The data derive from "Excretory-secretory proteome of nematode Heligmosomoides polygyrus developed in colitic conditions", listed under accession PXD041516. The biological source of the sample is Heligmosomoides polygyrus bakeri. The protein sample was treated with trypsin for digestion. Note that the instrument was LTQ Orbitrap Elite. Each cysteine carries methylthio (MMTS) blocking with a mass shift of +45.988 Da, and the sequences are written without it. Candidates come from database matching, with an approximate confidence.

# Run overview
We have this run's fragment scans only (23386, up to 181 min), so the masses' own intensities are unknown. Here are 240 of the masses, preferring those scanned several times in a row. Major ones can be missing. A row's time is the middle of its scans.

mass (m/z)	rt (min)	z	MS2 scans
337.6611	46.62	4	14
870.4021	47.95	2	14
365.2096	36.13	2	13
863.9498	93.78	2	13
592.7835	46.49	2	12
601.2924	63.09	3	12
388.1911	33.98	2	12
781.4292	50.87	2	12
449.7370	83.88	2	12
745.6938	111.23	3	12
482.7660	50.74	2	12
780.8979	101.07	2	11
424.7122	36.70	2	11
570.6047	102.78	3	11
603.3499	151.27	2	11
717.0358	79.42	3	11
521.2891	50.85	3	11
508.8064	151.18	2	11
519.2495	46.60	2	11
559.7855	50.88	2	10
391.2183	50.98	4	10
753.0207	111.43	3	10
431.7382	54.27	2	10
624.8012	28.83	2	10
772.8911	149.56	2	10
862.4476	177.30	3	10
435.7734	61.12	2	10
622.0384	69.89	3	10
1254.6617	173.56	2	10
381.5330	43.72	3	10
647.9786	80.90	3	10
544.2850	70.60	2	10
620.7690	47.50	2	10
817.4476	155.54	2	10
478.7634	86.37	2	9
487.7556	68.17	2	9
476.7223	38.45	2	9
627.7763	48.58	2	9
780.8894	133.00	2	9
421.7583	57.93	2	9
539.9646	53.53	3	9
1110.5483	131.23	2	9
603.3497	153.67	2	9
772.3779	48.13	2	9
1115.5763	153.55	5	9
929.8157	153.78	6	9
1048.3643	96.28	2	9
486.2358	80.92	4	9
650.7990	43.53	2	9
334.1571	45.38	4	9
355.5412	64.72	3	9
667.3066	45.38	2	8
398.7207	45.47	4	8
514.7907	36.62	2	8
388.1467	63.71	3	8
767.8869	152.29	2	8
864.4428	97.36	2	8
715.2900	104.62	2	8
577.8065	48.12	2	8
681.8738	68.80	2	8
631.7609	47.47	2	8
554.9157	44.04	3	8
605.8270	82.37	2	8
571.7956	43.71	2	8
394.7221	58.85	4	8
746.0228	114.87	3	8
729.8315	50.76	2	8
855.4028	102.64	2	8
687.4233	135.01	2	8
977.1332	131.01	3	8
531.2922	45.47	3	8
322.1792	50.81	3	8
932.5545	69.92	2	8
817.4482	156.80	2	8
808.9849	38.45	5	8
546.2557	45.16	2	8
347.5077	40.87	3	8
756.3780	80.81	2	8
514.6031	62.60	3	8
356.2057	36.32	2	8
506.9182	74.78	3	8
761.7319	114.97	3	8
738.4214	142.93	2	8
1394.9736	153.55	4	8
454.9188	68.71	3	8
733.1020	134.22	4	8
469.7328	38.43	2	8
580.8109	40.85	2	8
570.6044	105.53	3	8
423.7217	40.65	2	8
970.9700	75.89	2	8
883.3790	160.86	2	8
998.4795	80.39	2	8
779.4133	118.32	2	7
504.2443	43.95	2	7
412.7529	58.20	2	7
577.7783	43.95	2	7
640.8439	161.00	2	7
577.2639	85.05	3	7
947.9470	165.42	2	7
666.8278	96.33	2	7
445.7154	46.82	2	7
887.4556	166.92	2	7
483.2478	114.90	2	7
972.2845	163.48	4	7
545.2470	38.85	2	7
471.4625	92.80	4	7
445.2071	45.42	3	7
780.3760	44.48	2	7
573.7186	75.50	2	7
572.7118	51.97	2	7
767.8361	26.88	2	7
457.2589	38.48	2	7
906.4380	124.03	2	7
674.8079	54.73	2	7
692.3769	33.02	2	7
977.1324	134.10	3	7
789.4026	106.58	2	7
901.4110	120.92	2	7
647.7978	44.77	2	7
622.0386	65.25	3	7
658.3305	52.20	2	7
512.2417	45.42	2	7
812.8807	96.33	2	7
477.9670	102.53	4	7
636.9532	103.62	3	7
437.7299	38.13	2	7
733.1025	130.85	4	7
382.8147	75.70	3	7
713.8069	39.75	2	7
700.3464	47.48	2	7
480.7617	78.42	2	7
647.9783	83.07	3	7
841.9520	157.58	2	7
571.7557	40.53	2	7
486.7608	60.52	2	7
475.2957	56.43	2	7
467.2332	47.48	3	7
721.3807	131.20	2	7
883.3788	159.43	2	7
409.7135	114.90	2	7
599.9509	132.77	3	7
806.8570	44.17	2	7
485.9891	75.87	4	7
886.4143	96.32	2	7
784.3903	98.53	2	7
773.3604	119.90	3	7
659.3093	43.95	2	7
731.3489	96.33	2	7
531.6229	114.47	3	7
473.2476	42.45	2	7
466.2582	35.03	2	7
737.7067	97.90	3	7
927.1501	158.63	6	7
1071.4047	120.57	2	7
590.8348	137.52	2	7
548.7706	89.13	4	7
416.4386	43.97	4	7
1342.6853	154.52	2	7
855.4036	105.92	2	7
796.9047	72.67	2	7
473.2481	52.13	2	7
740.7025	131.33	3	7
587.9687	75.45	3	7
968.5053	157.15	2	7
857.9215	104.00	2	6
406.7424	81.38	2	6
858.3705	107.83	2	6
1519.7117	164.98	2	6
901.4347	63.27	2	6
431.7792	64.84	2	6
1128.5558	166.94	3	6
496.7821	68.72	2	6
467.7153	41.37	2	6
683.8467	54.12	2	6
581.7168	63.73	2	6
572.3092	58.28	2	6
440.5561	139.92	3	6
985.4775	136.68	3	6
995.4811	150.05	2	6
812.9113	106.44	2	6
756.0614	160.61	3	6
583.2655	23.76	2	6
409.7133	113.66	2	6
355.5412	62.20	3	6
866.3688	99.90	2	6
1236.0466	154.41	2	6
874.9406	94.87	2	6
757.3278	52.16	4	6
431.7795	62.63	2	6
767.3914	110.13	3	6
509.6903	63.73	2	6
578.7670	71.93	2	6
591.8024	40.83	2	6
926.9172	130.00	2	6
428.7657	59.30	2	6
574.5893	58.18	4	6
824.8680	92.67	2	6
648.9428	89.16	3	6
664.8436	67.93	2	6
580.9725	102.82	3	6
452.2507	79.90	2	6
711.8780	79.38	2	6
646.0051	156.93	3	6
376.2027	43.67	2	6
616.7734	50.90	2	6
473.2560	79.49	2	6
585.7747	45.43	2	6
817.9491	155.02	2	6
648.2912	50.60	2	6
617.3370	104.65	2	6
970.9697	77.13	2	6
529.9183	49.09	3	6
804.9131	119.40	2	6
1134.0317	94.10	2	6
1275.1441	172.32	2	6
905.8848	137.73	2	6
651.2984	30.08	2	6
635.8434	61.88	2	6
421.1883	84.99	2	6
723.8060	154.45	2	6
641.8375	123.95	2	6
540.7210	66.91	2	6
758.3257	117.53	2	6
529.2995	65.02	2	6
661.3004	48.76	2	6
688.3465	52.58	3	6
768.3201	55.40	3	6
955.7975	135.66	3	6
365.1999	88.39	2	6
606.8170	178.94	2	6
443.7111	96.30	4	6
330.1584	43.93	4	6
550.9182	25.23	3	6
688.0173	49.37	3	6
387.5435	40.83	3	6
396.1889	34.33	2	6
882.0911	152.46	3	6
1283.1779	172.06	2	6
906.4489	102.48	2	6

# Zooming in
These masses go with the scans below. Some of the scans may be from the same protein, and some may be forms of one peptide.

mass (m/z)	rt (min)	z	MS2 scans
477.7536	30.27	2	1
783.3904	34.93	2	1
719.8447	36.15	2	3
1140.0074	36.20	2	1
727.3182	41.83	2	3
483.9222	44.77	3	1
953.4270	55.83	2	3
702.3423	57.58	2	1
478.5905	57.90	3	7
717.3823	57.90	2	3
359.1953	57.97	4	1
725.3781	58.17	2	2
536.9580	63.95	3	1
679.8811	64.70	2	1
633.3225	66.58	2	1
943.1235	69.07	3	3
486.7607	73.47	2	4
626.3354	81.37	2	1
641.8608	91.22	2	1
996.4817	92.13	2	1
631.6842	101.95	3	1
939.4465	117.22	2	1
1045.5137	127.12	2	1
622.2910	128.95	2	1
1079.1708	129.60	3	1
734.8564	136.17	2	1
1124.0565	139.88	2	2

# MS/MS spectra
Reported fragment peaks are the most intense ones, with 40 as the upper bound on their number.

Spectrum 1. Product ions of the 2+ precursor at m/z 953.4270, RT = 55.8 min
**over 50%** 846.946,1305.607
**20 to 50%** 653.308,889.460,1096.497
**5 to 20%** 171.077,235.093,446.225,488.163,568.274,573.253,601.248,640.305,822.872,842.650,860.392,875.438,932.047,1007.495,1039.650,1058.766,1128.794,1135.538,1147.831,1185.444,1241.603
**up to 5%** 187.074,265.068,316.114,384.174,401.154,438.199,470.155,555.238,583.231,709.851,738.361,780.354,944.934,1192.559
Labelled peaks: 446.23 y4; 640.31 y6 +GH; 1135.54 y11; 568.27 y11(2+); 1192.56 y12 +G; 1305.61 y13 +P[Oxidation]; 653.31 y13(2+); 709.85 y14(2+) +L; 738.36 y15(2+) +G; 860.39 y17(2+) +ED; 187.07 b2 +DA; 316.11 b3 +E; 488.16 b5 +DG; 601.25 b6 +L; 470.16 b5-H2O; 583.23 b6-H2O; 573.25 a6; 438.20 P[Oxidation]GPP[Oxidation]G internal
Candidate sequences:
  DAEDGLP[Oxidation]GPP[Oxidation]GLDGHP[Oxidation]GEK (confidence 0.70)
  something else (confidence 0.30)
From: Collagen triple helix repeat protein (HPBE_LOCUS23257, A0A183GKN8), if the peptide is right

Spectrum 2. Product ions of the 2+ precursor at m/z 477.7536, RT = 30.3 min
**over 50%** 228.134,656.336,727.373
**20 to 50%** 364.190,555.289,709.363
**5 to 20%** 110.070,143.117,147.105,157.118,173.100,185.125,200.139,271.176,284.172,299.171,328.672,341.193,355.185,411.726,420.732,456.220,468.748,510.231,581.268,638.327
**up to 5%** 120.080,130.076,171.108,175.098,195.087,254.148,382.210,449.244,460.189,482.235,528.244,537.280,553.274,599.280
Labelled peaks: 284.17 y2 +HK; 341.19 y3 +G; 456.22 y4 +D; 555.29 y5 +V; 656.34 y6 +T; 328.67 y6(2+); 727.37 y7 +A; 364.19 y7(2+); 420.73 y8(2+) +I; 449.24 y9(2+) +G; 228.13 b3 +GGI; 299.17 b4 +A; 537.28 y5-H2O; 638.33 y6-H2O; 709.36 y7-H2O; 355.19 y7-H2O(2+); 411.73 y8-H2O(2+); 382.21 b5-H2O; 200.14 a3; 271.18 a4; 468.75 parent-H2O(2+); 195.09 GH internal; 110.07 imm H
Candidate sequences:
  GGIATVDGHK (confidence 0.99)
From: Attacin_C domain-containing protein (HPBE_LOCUS5822, A0A183FGM3)

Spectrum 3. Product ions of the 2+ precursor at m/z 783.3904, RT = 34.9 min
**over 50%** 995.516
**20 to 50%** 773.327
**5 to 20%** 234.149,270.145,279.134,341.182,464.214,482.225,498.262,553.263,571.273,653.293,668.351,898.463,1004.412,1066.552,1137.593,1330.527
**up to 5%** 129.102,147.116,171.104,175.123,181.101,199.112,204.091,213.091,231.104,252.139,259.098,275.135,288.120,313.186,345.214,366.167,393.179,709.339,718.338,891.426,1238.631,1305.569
Labelled peaks: 147.12 y1 +K; 345.21 y3 +PT; 898.46 y8; 995.52 y9 +P; 498.26 y9(2+); 1066.55 y10 +A; 1137.59 y11 +A; 1238.63 y12 +T; 668.35 y13(2+) +P; 571.27 b6; 129.10 y1-H2O; 482.23 b5-H2O; 553.26 b6-H2O; 270.15 PTA internal; 341.18 PTAA internal
Candidate sequences:
  ETPTAAPPAEQQPTK (confidence 0.99)
From: Subtilisin (HPBE_LOCUS12026, A0A183FUV9)

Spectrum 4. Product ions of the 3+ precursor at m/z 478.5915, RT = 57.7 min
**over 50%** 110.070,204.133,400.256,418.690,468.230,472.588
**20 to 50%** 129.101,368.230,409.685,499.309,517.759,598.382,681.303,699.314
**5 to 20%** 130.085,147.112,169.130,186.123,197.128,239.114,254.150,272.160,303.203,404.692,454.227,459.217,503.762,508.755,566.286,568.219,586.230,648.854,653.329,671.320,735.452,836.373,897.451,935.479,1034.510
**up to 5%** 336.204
Labelled peaks: 147.11 y1 +K; 204.13 y2 +G; 303.20 y3 +V; 400.26 y4 +P; 735.45 y7 +HVV; 368.23 y7(2+); 648.85 y12(2+); 239.11 b2 +HT; 586.23 b5 +MES; 699.31 b6 +L; 836.37 b7 +H; 418.69 b7(2+); 1034.51 b9 +VV; 517.76 b9(2+); 566.29 b10(2+) +P; 129.10 y1-H2O; 130.09 y1-NH3; 186.12 y2-H2O; 568.22 b5-H2O; 681.30 b6-H2O; 409.69 b7-H2O(2+); 459.22 b8-H2O(2+); 508.76 b9-H2O(2+); 671.32 a6; 472.59 parent-H2O(3+); 197.13 VP internal; 254.15 PVG internal; 336.20 HVV internal; 110.07 imm H
Candidate sequences:
  HTMESLHVVPVGK (confidence 0.75)
  something else (confidence 0.25)

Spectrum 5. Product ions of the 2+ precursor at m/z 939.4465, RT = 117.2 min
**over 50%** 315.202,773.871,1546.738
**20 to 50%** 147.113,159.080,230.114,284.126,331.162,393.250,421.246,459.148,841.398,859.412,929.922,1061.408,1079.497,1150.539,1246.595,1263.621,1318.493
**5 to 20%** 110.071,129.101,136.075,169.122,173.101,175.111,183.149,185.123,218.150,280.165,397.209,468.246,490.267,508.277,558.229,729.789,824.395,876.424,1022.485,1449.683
Labelled peaks: no ion series assigned
Candidate sequences: unknown

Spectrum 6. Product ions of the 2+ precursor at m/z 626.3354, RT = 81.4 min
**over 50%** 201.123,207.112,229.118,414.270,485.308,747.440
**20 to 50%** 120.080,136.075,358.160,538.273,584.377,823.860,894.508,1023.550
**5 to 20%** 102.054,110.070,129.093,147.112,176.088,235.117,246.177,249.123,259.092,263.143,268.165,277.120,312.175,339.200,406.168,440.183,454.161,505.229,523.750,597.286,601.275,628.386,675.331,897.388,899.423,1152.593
Labelled peaks: 147.11 y1 +K; 414.27 y4 +PAV; 485.31 y5 +A; 584.38 y6 +V; 747.44 y7 +Y; 894.51 y8 +F; 1023.55 y9 +E; 1152.59 y10 +E; 229.12 b2 +VE; 358.16 b3 +E; 505.23 b4 +F; 201.12 a2; 249.12 EF-CO internal; 259.09 EE internal; 268.17 VAP internal; 277.12 EF internal; 339.20 VAPA internal; 440.18 EFY internal; 102.05 imm E; 120.08 imm F; 136.08 imm Y
Candidate sequences:
  VEEFYVAPAVK (confidence 0.99)
From: Mitochondrial glyco protein (HPBE_LOCUS6466, A0A3P7XSN6)

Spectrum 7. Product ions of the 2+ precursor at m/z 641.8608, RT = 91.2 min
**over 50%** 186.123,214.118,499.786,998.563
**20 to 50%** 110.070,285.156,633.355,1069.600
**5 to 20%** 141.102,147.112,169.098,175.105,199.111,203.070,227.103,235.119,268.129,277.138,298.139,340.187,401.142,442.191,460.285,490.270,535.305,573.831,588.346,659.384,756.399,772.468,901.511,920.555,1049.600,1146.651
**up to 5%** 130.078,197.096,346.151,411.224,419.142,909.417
Labelled peaks: 460.29 y4; 588.35 y5 +Q; 659.38 y6 +A; 772.47 y7 +L; 901.51 y8 +E; 998.56 y9 +P; 499.79 y9(2+); 1069.60 y10 +A; 535.31 y10(2+); 214.12 b2 +NV; 285.16 b3 +A; 268.13 b3-NH3; 186.12 a2; 141.10 AP-CO internal; 169.10 AP internal; 227.10 PE internal; 298.14 APE internal; 340.19 PEL internal; 411.22 APEL internal
Candidate sequences:
  NVAPELAQALTR (confidence 0.99)
From: Mitochondrial glyco protein (HPBE_LOCUS6466, A0A3P7XSN6)

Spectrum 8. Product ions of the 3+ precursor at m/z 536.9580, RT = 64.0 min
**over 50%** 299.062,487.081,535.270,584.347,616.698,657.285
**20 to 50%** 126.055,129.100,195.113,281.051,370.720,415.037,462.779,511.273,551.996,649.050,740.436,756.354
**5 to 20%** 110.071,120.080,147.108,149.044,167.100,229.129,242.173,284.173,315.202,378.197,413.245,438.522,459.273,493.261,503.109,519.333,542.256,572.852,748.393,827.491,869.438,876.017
Labelled peaks: 284.17 y2 +HK; 542.26 y4 +EE; 657.29 y5 +D; 756.35 y6 +V; 869.44 y7 +L; 748.39 y12(2+); 740.44 b6; 370.72 b6(2+); 110.07 imm H
Candidate sequences:
  IKEIQQLVDEEHK (confidence 0.99)
From: Paramyosin (HPBE_LOCUS8802, A0A183FMY6)

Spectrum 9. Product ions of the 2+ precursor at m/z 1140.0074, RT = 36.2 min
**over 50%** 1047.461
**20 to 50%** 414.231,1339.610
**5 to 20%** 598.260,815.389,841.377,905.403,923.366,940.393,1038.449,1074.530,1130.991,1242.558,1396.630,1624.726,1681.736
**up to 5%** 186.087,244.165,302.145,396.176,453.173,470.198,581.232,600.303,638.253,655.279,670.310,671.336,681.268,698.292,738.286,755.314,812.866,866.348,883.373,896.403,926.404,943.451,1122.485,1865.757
Labelled peaks: 244.17 y2 +PK; 414.23 y4 +P[Oxidation]G; 600.30 y6 +GE; 671.34 y7 +A; 815.39 y9 +GS; 943.45 y10 +Q; 1242.56 y13 +P[Oxidation]GE; 1339.61 y14 +P; 670.31 y14(2+); 1396.63 y15 +G; 1624.73 y17 +PM; 812.87 y17(2+); 1681.74 y18 +G; 841.38 y18(2+); 905.40 y19(2+) +Q; 1047.46 y22(2+) +P[Oxidation]GN; 186.09 b2 +GQ; 470.20 b5 +P[Oxidation]GN; 598.26 b6 +Q; 655.28 b7 +G; 883.37 b9 +PM; 940.39 b10 +G; 1865.76 b20; 896.40 y19-H2O(2+); 1038.45 y22-H2O(2+); 453.17 b5-NH3; 581.23 b6-NH3; 638.25 b7-NH3; 866.35 b9-NH3; 923.37 b10-NH3; 1130.99 parent-H2O(2+)
Candidate sequences:
  GQP[Oxidation]GNQGPMGPP[Oxidation]GEQGSAGEP[Oxidation]GPK (confidence 0.70)
  something else (confidence 0.30)
From: Col_cuticle_N domain-containing protein (HPBE_LOCUS11522, A0A183FTT2), if the peptide is right

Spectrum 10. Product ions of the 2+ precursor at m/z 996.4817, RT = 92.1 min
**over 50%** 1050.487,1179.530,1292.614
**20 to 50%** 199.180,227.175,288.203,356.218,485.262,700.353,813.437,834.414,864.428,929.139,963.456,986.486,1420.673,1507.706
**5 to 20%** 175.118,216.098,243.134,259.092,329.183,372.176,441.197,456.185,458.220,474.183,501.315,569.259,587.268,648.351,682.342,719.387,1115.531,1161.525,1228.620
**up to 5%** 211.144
Labelled peaks: 175.12 y1 +R; 288.20 y2 +L; 501.32 y4 +NV; 648.35 y5 +M[Oxidation]; 719.39 y6 +A; 834.41 y7 +D; 963.46 y8 +E; 1050.49 y9 +S; 1179.53 y10 +E; 1292.61 y11 +L; 1420.67 y12 +Q; 1507.71 y13 +S; 227.18 b2 +LL; 356.22 b3 +E; 485.26 b4 +E; 700.35 b6 +SQ; 813.44 b7 +L; 986.49 y9-CH4SO; 1115.53 y10-CH4SO; 1161.53 y10-H2O; 1228.62 y11-CH4SO; 682.34 b6-H2O; 199.18 a2; 216.10 SQ internal; 243.13 LE internal; 259.09 EE internal; 329.18 SQL internal; 372.18 LEE internal; 474.18 EESQ internal
Candidate sequences:
  LLEESQLESEDAM[Oxidation]NVLR (confidence 0.99)
From: Paramyosin (HPBE_LOCUS8802, A0A183FMY6)

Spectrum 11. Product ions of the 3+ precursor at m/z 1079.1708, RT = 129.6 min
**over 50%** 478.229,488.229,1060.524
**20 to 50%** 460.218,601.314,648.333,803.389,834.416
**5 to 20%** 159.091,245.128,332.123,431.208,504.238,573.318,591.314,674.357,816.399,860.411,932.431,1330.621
Labelled peaks: no ion series assigned
Candidate sequences: none found

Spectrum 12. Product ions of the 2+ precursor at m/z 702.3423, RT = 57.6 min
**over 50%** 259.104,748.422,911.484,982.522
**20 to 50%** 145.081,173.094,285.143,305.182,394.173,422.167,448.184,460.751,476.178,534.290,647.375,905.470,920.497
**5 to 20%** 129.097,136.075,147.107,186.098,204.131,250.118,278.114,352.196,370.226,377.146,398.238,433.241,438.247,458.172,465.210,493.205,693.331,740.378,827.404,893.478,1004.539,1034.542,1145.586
Labelled peaks: 305.18 y3 +TGK; 433.24 y4 +Q; 534.29 y5 +T; 647.38 y6 +I; 748.42 y7 +T; 911.48 y8 +Y; 982.52 y9 +A; 1145.59 y10 +Y; 259.10 b3 +SGN; 422.17 b4 +Y; 493.21 b5 +A; 893.48 y8-H2O; 476.18 b5-NH3; 394.17 a4; 465.21 a5; 250.12 NY-CO internal; 278.11 NY internal; 136.08 imm Y
Candidate sequences:
  SGNYAYTITQTGK (confidence 0.99)
From: Attacin_C domain-containing protein (HPBE_LOCUS5822, A0A183FGM3)

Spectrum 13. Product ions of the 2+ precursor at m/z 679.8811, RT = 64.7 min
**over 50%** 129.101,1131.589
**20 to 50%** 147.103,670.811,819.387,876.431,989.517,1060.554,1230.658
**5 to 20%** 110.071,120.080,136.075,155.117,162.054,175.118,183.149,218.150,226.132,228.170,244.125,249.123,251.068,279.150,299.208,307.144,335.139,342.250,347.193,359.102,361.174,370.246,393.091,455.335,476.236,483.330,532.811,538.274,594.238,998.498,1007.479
Labelled peaks: 218.15 y2 +AK; 347.19 y3 +E; 476.24 y4 +E; 876.43 y8; 989.52 y9 +L; 1060.55 y10 +A; 1131.59 y11 +A; 1230.66 y12 +V; 228.17 b2 +KV; 299.21 b3 +A; 370.25 b4 +A; 483.33 b5 +L; 129.10 y1-H2O; 342.25 a4; 455.34 a5
Candidate sequences:
  KVAALSAELEEAK (confidence 0.99)
From: Paramyosin (HPBE_LOCUS8802, A0A183FMY6)

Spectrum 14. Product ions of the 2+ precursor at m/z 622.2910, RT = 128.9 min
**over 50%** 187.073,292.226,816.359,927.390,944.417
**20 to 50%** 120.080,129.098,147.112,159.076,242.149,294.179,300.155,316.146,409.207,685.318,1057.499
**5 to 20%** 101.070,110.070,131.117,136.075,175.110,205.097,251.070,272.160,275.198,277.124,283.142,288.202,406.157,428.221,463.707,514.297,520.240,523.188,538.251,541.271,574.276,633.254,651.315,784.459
Labelled peaks: 147.11 y1 +K; 294.18 y2 +F; 409.21 y3 +D; 538.25 y4 +E; 685.32 y5 +F; 816.36 y6 +M; 944.42 y7 +Q; 1057.50 y8 +L; 187.07 b2 +DA; 300.16 b3 +L; 520.24 y4-H2O; 927.39 y7-NH3; 463.71 y7-H2O(2+); 159.08 a2; 272.16 a3; 242.15 LQ internal; 523.19 MFED internal; 101.07 imm Q; 120.08 imm F
Candidate sequences:
  DALQMFEDFK (confidence 0.90)
From: FoP_duplication domain-containing protein (HPBE_LOCUS19138, A0A183GAR9)

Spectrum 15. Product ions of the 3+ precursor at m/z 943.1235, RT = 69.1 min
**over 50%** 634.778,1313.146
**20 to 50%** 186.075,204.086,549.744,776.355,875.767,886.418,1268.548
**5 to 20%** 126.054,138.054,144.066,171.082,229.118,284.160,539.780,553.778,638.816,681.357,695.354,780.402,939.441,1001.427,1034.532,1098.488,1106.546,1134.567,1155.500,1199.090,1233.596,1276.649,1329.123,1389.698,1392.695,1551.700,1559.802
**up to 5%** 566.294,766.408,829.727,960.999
Labelled peaks: 1001.43 y10; 1098.49 y11 +P; 549.74 y11(2+); 1155.50 y12 +G; 1268.55 y13 +P[Oxidation]; 634.78 y13(2+); 1551.70 y16 +P[Oxidation]GL; 776.36 y16(2+); 1329.12 y28(2+); 886.42 y28(3+); 284.16 b3 +GLP[Oxidation]; 1276.65 b14; 1389.70 b15 +P[Oxidation]; 695.35 b15(2+); 1559.80 b17 +GL; 780.40 b17(2+); 566.29 P[Oxidation]GPP[Oxidation]GK internal
Candidate sequences:
  GLP[Oxidation]GPP[Oxidation]GKP[Oxidation]GVDGVP[Oxidation]GLP[Oxidation]GPP[Oxidation]GSDGNPGER (confidence 0.15)
  GLP[Oxidation]GPP[Oxidation]GKP[Oxidation]GVDGVP[Oxidation]GLP[Oxidation]GPPGSDGNP[Oxidation]GER (confidence 0.15)
  something else (confidence 0.70)
Positional isomers that this scan does not fully resolve.
From: Col_cuticle_N domain-containing protein (HPBE_LOCUS11522, A0A183FTT2), if the peptide is right

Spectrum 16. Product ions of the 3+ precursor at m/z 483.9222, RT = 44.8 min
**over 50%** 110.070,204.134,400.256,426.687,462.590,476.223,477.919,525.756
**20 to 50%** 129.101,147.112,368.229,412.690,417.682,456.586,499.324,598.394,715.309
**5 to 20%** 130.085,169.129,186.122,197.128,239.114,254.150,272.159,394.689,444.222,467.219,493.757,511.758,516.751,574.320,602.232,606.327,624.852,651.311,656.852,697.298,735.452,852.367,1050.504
Labelled peaks: 147.11 y1 +K; 204.13 y2 +G; 400.26 y4 +PV; 499.32 y5 +V; 598.39 y6 +V; 735.45 y7 +H; 368.23 y7(2+); 606.33 y11(2+); 656.85 y12(2+) +T; 239.11 b2 +HT; 715.31 b6; 852.37 b7 +H; 426.69 b7(2+); 476.22 b8(2+) +V; 1050.50 b9 +V; 525.76 b9(2+); 129.10 y1-H2O; 130.09 y1-NH3; 186.12 y2-H2O; 624.85 y12-CH4SO(2+); 651.31 b6-CH4SO; 697.30 b6-H2O; 417.68 b7-H2O(2+); 467.22 b8-H2O(2+); 516.75 b9-H2O(2+); 462.59 parent-CH4SO(3+); 477.92 parent-H2O(3+); 197.13 VP internal; 254.15 PVG internal; 110.07 imm H
Candidate sequences:
  HTM[Oxidation]ESLHVVPVGK (confidence 0.75)
  something else (confidence 0.25)

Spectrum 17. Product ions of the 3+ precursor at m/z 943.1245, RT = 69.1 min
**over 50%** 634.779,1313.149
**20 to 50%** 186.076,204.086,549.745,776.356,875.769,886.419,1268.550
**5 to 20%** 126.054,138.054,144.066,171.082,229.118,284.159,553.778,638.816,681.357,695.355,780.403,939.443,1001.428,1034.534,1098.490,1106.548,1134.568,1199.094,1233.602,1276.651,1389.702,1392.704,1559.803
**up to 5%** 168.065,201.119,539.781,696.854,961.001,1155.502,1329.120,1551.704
Labelled peaks: 1001.43 y10; 1098.49 y11 +P; 549.75 y11(2+); 1155.50 y12 +G; 1268.55 y13 +P[Oxidation]; 634.78 y13(2+); 1551.70 y16 +P[Oxidation]GL; 776.36 y16(2+); 1329.12 y28(2+); 886.42 y28(3+); 284.16 b3 +GLP[Oxidation]; 1276.65 b14; 1389.70 b15 +P[Oxidation]; 695.36 b15(2+); 1559.80 b17 +GL; 780.40 b17(2+)
Candidate sequences:
  GLP[Oxidation]GPP[Oxidation]GKP[Oxidation]GVDGVP[Oxidation]GLP[Oxidation]GPP[Oxidation]GSDGNPGER (confidence 0.15)
  GLP[Oxidation]GPP[Oxidation]GKP[Oxidation]GVDGVP[Oxidation]GLP[Oxidation]GPPGSDGNP[Oxidation]GER (confidence 0.15)
  something else (confidence 0.70)
Positional isomers that this scan does not fully resolve.
From: Col_cuticle_N domain-containing protein (HPBE_LOCUS11522, A0A183FTT2), if the peptide is right

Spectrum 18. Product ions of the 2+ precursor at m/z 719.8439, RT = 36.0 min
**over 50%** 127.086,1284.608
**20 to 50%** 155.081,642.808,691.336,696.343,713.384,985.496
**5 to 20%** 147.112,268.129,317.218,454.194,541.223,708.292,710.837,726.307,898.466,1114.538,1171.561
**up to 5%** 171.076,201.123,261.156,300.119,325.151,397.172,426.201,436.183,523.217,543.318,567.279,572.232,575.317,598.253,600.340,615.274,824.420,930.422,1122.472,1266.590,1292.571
Labelled peaks: 147.11 y1 +K; 898.47 y7; 985.50 y8 +S; 454.19 b4; 541.22 b5 +S; 598.25 b6 +G; 1292.57 b11; 824.42 y6-NH3; 436.18 b4-H2O; 523.22 b5-H2O; 426.20 a4; 710.84 parent-H2O(2+)
Candidate sequences:
  [Gln->pyro-Glu]-QLNDSGPYMRFK (confidence 0.60)
  something else (confidence 0.40)
From: Rab-GAP TBC domain-containing protein (A0A183GVU7), if the peptide is right

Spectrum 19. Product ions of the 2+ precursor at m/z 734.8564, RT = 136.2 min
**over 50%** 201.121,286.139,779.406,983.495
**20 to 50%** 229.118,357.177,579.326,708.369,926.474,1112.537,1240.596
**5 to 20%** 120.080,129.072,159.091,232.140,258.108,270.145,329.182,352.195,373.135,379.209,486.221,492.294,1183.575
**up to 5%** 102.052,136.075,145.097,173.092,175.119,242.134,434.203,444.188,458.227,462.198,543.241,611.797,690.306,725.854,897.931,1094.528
Labelled peaks: 175.12 y1 +R; 232.14 y2 +G; 379.21 y3 +F; 492.29 y4 +L; 579.33 y5 +S; 708.37 y6 +E; 779.41 y7 +A; 926.47 y8 +F; 983.50 y9 +G; 1112.54 y10 +E; 1183.58 y11 +A; 1240.60 y12 +G; 229.12 b2 +DI; 286.14 b3 +G; 357.18 b4 +A; 486.22 b5 +E; 543.24 b6 +G; 690.31 b7 +F; 1094.53 y10-H2O; 611.80 y12-H2O(2+); 201.12 a2; 329.18 a4; 458.23 a5; 725.85 parent-H2O(2+); 258.11 GAE internal; 120.08 imm F
Candidate sequences:
  DIGAEGFAESLFGR (confidence 0.99)
From: Attacin_C domain-containing protein (HPBE_LOCUS5822, A0A183FGM3)

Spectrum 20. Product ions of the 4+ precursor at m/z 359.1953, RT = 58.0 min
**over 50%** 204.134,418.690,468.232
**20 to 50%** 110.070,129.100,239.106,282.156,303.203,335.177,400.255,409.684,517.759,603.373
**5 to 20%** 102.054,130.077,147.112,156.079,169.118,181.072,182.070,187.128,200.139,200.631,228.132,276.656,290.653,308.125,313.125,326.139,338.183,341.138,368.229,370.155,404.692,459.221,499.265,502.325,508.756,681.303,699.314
Labelled peaks: 147.11 y1 +K; 204.13 y2 +G; 303.20 y3 +V; 400.26 y4 +P; 200.63 y4(2+); 368.23 y7(2+) +HVV; 370.16 b3 +HTM; 699.31 b6 +ESL; 418.69 b7(2+) +H; 517.76 b9(2+) +VV; 129.10 y1-H2O; 681.30 b6-H2O; 409.68 b7-H2O(2+); 459.22 b8-H2O(2+); 508.76 b9-H2O(2+); 338.18 SLH internal; 102.05 imm E; 110.07 imm H
Candidate sequences:
  HTMESLHVVPVGK (confidence 0.75)
  something else (confidence 0.25)

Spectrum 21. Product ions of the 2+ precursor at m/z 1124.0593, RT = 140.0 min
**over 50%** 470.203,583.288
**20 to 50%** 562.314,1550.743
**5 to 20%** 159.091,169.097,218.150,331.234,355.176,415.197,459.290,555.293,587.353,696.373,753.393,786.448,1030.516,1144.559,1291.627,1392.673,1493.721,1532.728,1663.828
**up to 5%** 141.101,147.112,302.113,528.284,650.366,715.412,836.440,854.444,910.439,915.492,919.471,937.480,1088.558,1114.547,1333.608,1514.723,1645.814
Labelled peaks: 147.11 y1 +K; 218.15 y2 +A; 331.23 y3 +L; 459.29 y4 +Q; 587.35 y5 +Q; 715.41 y6 +Q; 786.45 y7 +A; 915.49 y8 +E; 1030.52 y9 +D; 1144.56 y10 +N; 1291.63 y11 +F; 1392.67 y12 +T; 753.39 y13(2+) +L; 1088.56 y19(2+); 1532.73 b14; 159.09 imm W
Candidate sequences:
  AAWDQLGLTFNDEAQQQLAK (confidence 0.75)
  something else (confidence 0.25)

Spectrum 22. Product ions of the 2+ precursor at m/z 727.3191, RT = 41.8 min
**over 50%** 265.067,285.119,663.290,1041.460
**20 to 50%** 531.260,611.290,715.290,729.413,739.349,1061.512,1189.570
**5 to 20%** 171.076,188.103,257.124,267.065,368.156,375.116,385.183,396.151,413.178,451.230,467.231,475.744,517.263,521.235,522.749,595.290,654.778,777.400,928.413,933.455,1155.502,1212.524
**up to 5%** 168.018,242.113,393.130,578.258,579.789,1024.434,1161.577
Labelled peaks: no ion series assigned
Candidate sequences: no peptide assigned

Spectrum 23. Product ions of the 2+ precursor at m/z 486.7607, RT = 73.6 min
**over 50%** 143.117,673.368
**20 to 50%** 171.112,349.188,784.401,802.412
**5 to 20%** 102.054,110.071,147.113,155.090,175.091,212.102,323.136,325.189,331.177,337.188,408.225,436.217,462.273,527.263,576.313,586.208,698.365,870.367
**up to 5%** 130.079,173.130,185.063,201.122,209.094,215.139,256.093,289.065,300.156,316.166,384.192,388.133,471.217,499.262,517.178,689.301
Labelled peaks: no ion series assigned
Candidate sequences: no reliable match

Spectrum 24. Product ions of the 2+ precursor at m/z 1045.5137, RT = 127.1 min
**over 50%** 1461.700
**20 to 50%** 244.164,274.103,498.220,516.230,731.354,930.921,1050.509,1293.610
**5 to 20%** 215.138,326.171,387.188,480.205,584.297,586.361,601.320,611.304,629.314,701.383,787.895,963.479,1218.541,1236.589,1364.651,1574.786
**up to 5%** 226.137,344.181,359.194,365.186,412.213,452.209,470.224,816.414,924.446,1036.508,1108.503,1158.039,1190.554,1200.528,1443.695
Labelled peaks: 244.16 y2 +PK; 586.36 y6; 701.38 y7 +D; 816.41 y8 +D; 963.48 y9 +F; 1050.51 y10 +S; 1236.59 y11 +W; 1293.61 y12 +G; 1364.65 y13 +A; 1461.70 y14 +P; 731.35 y14(2+); 1574.79 y15 +L; 787.90 y15(2+); 924.45 y18(2+) +TGD; 344.18 b3 +ELT; 516.23 b5 +GD; 629.31 b6 +L; 1443.70 y14-H2O; 326.17 b3-H2O; 498.22 b5-H2O; 611.30 b6-H2O; 215.14 a2; 601.32 a6; 1036.51 parent-H2O(2+); 274.10 TGD internal; 387.19 LTGD internal
Candidate sequences:
  ELTGDLPAGWSFDDATGLPK (confidence 0.90)
From: Peroxin-19 (HPBE_LOCUS5236, A0A3P7XD93)

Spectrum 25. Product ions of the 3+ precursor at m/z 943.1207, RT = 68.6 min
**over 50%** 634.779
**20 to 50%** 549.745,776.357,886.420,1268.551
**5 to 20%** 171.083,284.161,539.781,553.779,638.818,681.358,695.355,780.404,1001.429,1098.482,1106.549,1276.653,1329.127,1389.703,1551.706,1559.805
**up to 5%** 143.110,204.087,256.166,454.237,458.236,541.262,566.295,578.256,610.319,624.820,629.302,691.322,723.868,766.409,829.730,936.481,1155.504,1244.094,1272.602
Labelled peaks: 458.24 y4; 629.30 y6 +GN; 1001.43 y10; 1098.48 y11 +P; 549.75 y11(2+); 1155.50 y12 +G; 578.26 y12(2+); 1268.55 y13 +P[Oxidation]; 634.78 y13(2+); 691.32 y14(2+) +L; 1551.71 y16 +P[Oxidation]G; 776.36 y16(2+); 1244.09 y26(2+); 1272.60 y27(2+) +G; 1329.13 y28(2+) +P[Oxidation]; 886.42 y28(3+); 284.16 b3 +GLP[Oxidation]; 1276.65 b14; 1389.70 b15 +P[Oxidation]; 695.36 b15(2+); 723.87 b16(2+) +G; 1559.81 b17 +L; 780.40 b17(2+); 256.17 a3; 541.26 P[Oxidation]GVDGV internal; 566.30 P[Oxidation]GPP[Oxidation]GK internal
Candidate sequences:
  GLP[Oxidation]GPP[Oxidation]GKP[Oxidation]GVDGVP[Oxidation]GLP[Oxidation]GPP[Oxidation]GSDGNPGER (confidence 0.30)
  something else (confidence 0.70)
From: Col_cuticle_N domain-containing protein (HPBE_LOCUS11522, A0A183FTT2), if the peptide is right

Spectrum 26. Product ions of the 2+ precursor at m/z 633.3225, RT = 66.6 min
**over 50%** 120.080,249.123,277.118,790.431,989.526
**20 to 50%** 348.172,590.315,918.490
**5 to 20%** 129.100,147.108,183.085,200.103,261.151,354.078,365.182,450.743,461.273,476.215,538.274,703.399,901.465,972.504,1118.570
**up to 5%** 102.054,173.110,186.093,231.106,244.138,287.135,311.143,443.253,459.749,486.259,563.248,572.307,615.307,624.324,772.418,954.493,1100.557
Labelled peaks: 461.27 y4; 590.32 y5 +E; 703.40 y6 +I; 790.43 y7 +S; 918.49 y8 +Q; 459.75 y8(2+); 989.53 y9 +A; 1118.57 y10 +E; 277.12 b2 +FE; 476.22 b4 +AQ; 563.25 b5 +S; 572.31 y5-H2O; 772.42 y7-H2O; 901.47 y8-NH3; 450.74 y8-H2O(2+); 972.50 y9-NH3; 486.26 y9-H2O(2+); 1100.56 y10-H2O; 249.12 a2; 200.10 AQ internal; 287.14 AQS internal; 443.25 SIEL internal; 102.05 imm E; 120.08 imm F
Candidate sequences:
  FEAQSIELSNK (confidence 0.99)
From: Paramyosin (HPBE_LOCUS8802, A0A183FMY6)

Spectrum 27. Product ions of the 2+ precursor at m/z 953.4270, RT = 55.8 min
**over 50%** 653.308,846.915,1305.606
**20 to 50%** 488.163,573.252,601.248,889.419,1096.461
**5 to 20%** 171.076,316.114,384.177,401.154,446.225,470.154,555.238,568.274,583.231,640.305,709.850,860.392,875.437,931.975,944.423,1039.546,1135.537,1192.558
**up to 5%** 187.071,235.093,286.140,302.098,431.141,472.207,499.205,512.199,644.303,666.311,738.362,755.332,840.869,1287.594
Labelled peaks: 446.23 y4; 640.31 y6 +GH; 755.33 y7 +D; 1135.54 y11; 568.27 y11(2+); 1192.56 y12 +G; 1305.61 y13 +P[Oxidation]; 653.31 y13(2+); 709.85 y14(2+) +L; 738.36 y15(2+) +G; 860.39 y17(2+) +ED; 187.07 b2 +DA; 316.11 b3 +E; 431.14 b4 +D; 488.16 b5 +G; 601.25 b6 +L; 1287.59 y13-H2O; 644.30 y13-H2O(2+); 470.15 b5-H2O; 583.23 b6-H2O; 573.25 a6; 944.42 parent-H2O(2+); 171.08 P[Oxidation]G internal; 286.14 DGL internal; 302.10 EDG internal
Candidate sequences:
  DAEDGLP[Oxidation]GPP[Oxidation]GLDGHP[Oxidation]GEK (confidence 0.70)
  something else (confidence 0.30)
From: Collagen triple helix repeat protein (HPBE_LOCUS23257, A0A183GKN8), if the peptide is right

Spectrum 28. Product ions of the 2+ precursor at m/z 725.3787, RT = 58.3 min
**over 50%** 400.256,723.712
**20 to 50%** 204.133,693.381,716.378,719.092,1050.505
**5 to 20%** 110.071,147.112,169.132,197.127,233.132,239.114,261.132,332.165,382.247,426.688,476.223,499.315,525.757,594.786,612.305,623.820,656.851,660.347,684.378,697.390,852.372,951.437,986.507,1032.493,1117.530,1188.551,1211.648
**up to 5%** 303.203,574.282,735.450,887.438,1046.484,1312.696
Labelled peaks: 147.11 y1 +K; 204.13 y2 +G; 303.20 y3 +V; 400.26 y4 +P; 735.45 y7 +HVV; 1211.65 y11; 1312.70 y12 +T; 656.85 y12(2+); 239.11 b2 +HT; 852.37 b7; 426.69 b7(2+); 951.44 b8 +V; 476.22 b8(2+); 1050.51 b9 +V; 525.76 b9(2+); 574.28 b10(2+) +P; 623.82 b11(2+) +V; 382.25 y4-H2O; 887.44 b8-CH4SO; 986.51 b9-CH4SO; 1032.49 b9-H2O; 693.38 parent-CH4SO(2+); 716.38 parent-H2O(2+); 169.13 VP-CO internal; 197.13 VP internal; 110.07 imm H
Candidate sequences:
  HTM[Oxidation]ESLHVVPVGK (confidence 0.75)
  something else (confidence 0.25)

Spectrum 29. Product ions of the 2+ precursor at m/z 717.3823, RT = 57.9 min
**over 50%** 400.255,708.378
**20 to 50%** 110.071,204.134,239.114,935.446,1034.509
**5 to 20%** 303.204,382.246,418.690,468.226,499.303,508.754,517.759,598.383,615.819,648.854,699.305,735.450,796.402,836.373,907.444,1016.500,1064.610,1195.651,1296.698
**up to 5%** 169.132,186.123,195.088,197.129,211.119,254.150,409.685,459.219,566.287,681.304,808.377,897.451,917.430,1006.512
Labelled peaks: 204.13 y2 +GK; 303.20 y3 +V; 400.26 y4 +P; 735.45 y7 +HVV; 1064.61 y10 +ESL; 1195.65 y11 +M; 1296.70 y12 +T; 648.85 y12(2+); 239.11 b2 +HT; 699.31 b6; 836.37 b7 +H; 418.69 b7(2+); 935.45 b8 +V; 468.23 b8(2+); 1034.51 b9 +V; 517.76 b9(2+); 566.29 b10(2+) +P; 615.82 b11(2+) +V; 186.12 y2-H2O; 382.25 y4-H2O; 681.30 b6-H2O; 409.69 b7-H2O(2+); 917.43 b8-H2O; 459.22 b8-H2O(2+); 1016.50 b9-H2O; 508.75 b9-H2O(2+); 211.12 a2; 808.38 a7; 907.44 a8; 1006.51 a9; 708.38 parent-H2O(2+); 169.13 VP-CO internal; 197.13 VP internal; 254.15 PVG internal; 110.07 imm H
Candidate sequences:
  HTMESLHVVPVGK (confidence 0.75)
  something else (confidence 0.25)

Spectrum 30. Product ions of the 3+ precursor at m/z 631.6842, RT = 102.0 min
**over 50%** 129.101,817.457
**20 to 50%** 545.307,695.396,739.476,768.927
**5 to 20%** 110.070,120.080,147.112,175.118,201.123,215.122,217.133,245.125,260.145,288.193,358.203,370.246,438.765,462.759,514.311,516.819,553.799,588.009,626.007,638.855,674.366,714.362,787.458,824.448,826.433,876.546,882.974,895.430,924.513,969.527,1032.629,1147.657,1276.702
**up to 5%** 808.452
Labelled peaks: 175.12 y1 +R; 739.48 y6; 370.25 y6(2+); 876.55 y7 +H; 1032.63 y9 +GV; 516.82 y9(2+); 1147.66 y10 +D; 1276.70 y11 +E; 638.86 y11(2+); 695.40 y12(2+) +I; 768.93 y13(2+) +F; 817.46 y14(2+) +P; 545.31 y14(3+); 588.01 y15(3+) +K; 260.15 b2 +MK; 808.45 y14-H2O(2+); 626.01 parent-NH3(3+); 110.07 imm H; 120.08 imm F
Candidate sequences:
  MKPFIEDGVHPQLLIR (confidence 0.99)
From: T-complex protein 1 subunit eta (HPBE_LOCUS15615, A0A183G2R0)

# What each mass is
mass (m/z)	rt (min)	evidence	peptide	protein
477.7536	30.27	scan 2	GGIATVDGHK	Attacin_C domain-containing protein (A0A183FGM3)
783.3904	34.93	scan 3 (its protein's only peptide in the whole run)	ETPTAAPPAEQQPTK	Subtilisin (A0A183FUV9) (rests on one peptide)
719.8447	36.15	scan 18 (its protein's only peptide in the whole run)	[Gln->pyro-Glu]-QLNDSGPYMRFK (uncertain)	Rab-GAP TBC domain-containing protein (A0A183GVU7), if the peptide is right (rests on one peptide)
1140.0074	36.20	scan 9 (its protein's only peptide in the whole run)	GQP[Oxidation]GNQGPMGPP[Oxidation]GEQGSAGEP[Oxidation]GPK (uncertain)	Col_cuticle_N domain-containing protein (A0A183FTT2), if the peptide is right (rests on one peptide)
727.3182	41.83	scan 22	not assigned	-
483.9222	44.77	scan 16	HTM[Oxidation]ESLHVVPVGK (uncertain)	-
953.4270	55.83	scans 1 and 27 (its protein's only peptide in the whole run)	DAEDGLP[Oxidation]GPP[Oxidation]GLDGHP[Oxidation]GEK (uncertain)	Collagen triple helix repeat protein (A0A183GKN8), if the peptide is right (rests on one peptide)
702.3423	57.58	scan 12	SGNYAYTITQTGK	Attacin_C domain-containing protein (A0A183FGM3)
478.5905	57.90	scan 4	HTMESLHVVPVGK (uncertain)	-
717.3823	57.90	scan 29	HTMESLHVVPVGK (uncertain)	-
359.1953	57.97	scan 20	HTMESLHVVPVGK (uncertain)	-
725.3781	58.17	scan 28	HTM[Oxidation]ESLHVVPVGK (uncertain)	-
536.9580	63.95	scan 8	IKEIQQLVDEEHK	Paramyosin (A0A183FMY6)
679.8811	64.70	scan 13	KVAALSAELEEAK	Paramyosin (A0A183FMY6)
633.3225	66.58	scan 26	FEAQSIELSNK	Paramyosin (A0A183FMY6)
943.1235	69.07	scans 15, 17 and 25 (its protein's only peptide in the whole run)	GLP[Oxidation]GPP[Oxidation]GKP[Oxidation]GVDGVP[Oxidation]GLP[Oxidation]GPP[Oxidation]GSDGNPGER (only a guess)	Col_cuticle_N domain-containing protein (A0A183FTT2), if the peptide is right (rests on one peptide)
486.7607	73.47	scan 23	not assigned	-
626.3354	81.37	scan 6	VEEFYVAPAVK	Mitochondrial glyco protein (A0A3P7XSN6)
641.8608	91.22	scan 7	NVAPELAQALTR	Mitochondrial glyco protein (A0A3P7XSN6)
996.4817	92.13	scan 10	LLEESQLESEDAM[Oxidation]NVLR	Paramyosin (A0A183FMY6)
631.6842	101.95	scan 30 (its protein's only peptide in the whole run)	MKPFIEDGVHPQLLIR	T-complex protein 1 subunit eta (A0A183G2R0) (rests on one peptide)
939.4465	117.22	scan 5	not assigned	-
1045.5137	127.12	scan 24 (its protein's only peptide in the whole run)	ELTGDLPAGWSFDDATGLPK	Peroxin-19 (A0A3P7XD93) (rests on one peptide)
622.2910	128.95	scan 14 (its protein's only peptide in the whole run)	DALQMFEDFK	FoP_duplication domain-containing protein (A0A183GAR9) (rests on one peptide)
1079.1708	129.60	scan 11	not assigned	-
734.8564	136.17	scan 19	DIGAEGFAESLFGR	Attacin_C domain-containing protein (A0A183FGM3)
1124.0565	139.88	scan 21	AAWDQLGLTFNDEAQQQLAK (uncertain)	-

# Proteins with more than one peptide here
- Scans 2, 12 and 19: 3 peptides of Attacin_C domain-containing protein (HPBE_LOCUS5822, A0A183FGM3). These scans cover residues 133-142, 183-195 and 205-218 of its 228 residues.
- Scans 6 and 7: 2 peptides of Mitochondrial glyco protein (HPBE_LOCUS6466, A0A3P7XSN6). These scans cover residues 39-50 and 159-169 of its 238 residues.
- Scans 8, 10, 13 and 26: 4 peptides of Paramyosin (HPBE_LOCUS8802, A0A183FMY6). These scans cover residues 107-123, 182-192, 608-620 and 778-790 of its 876 residues.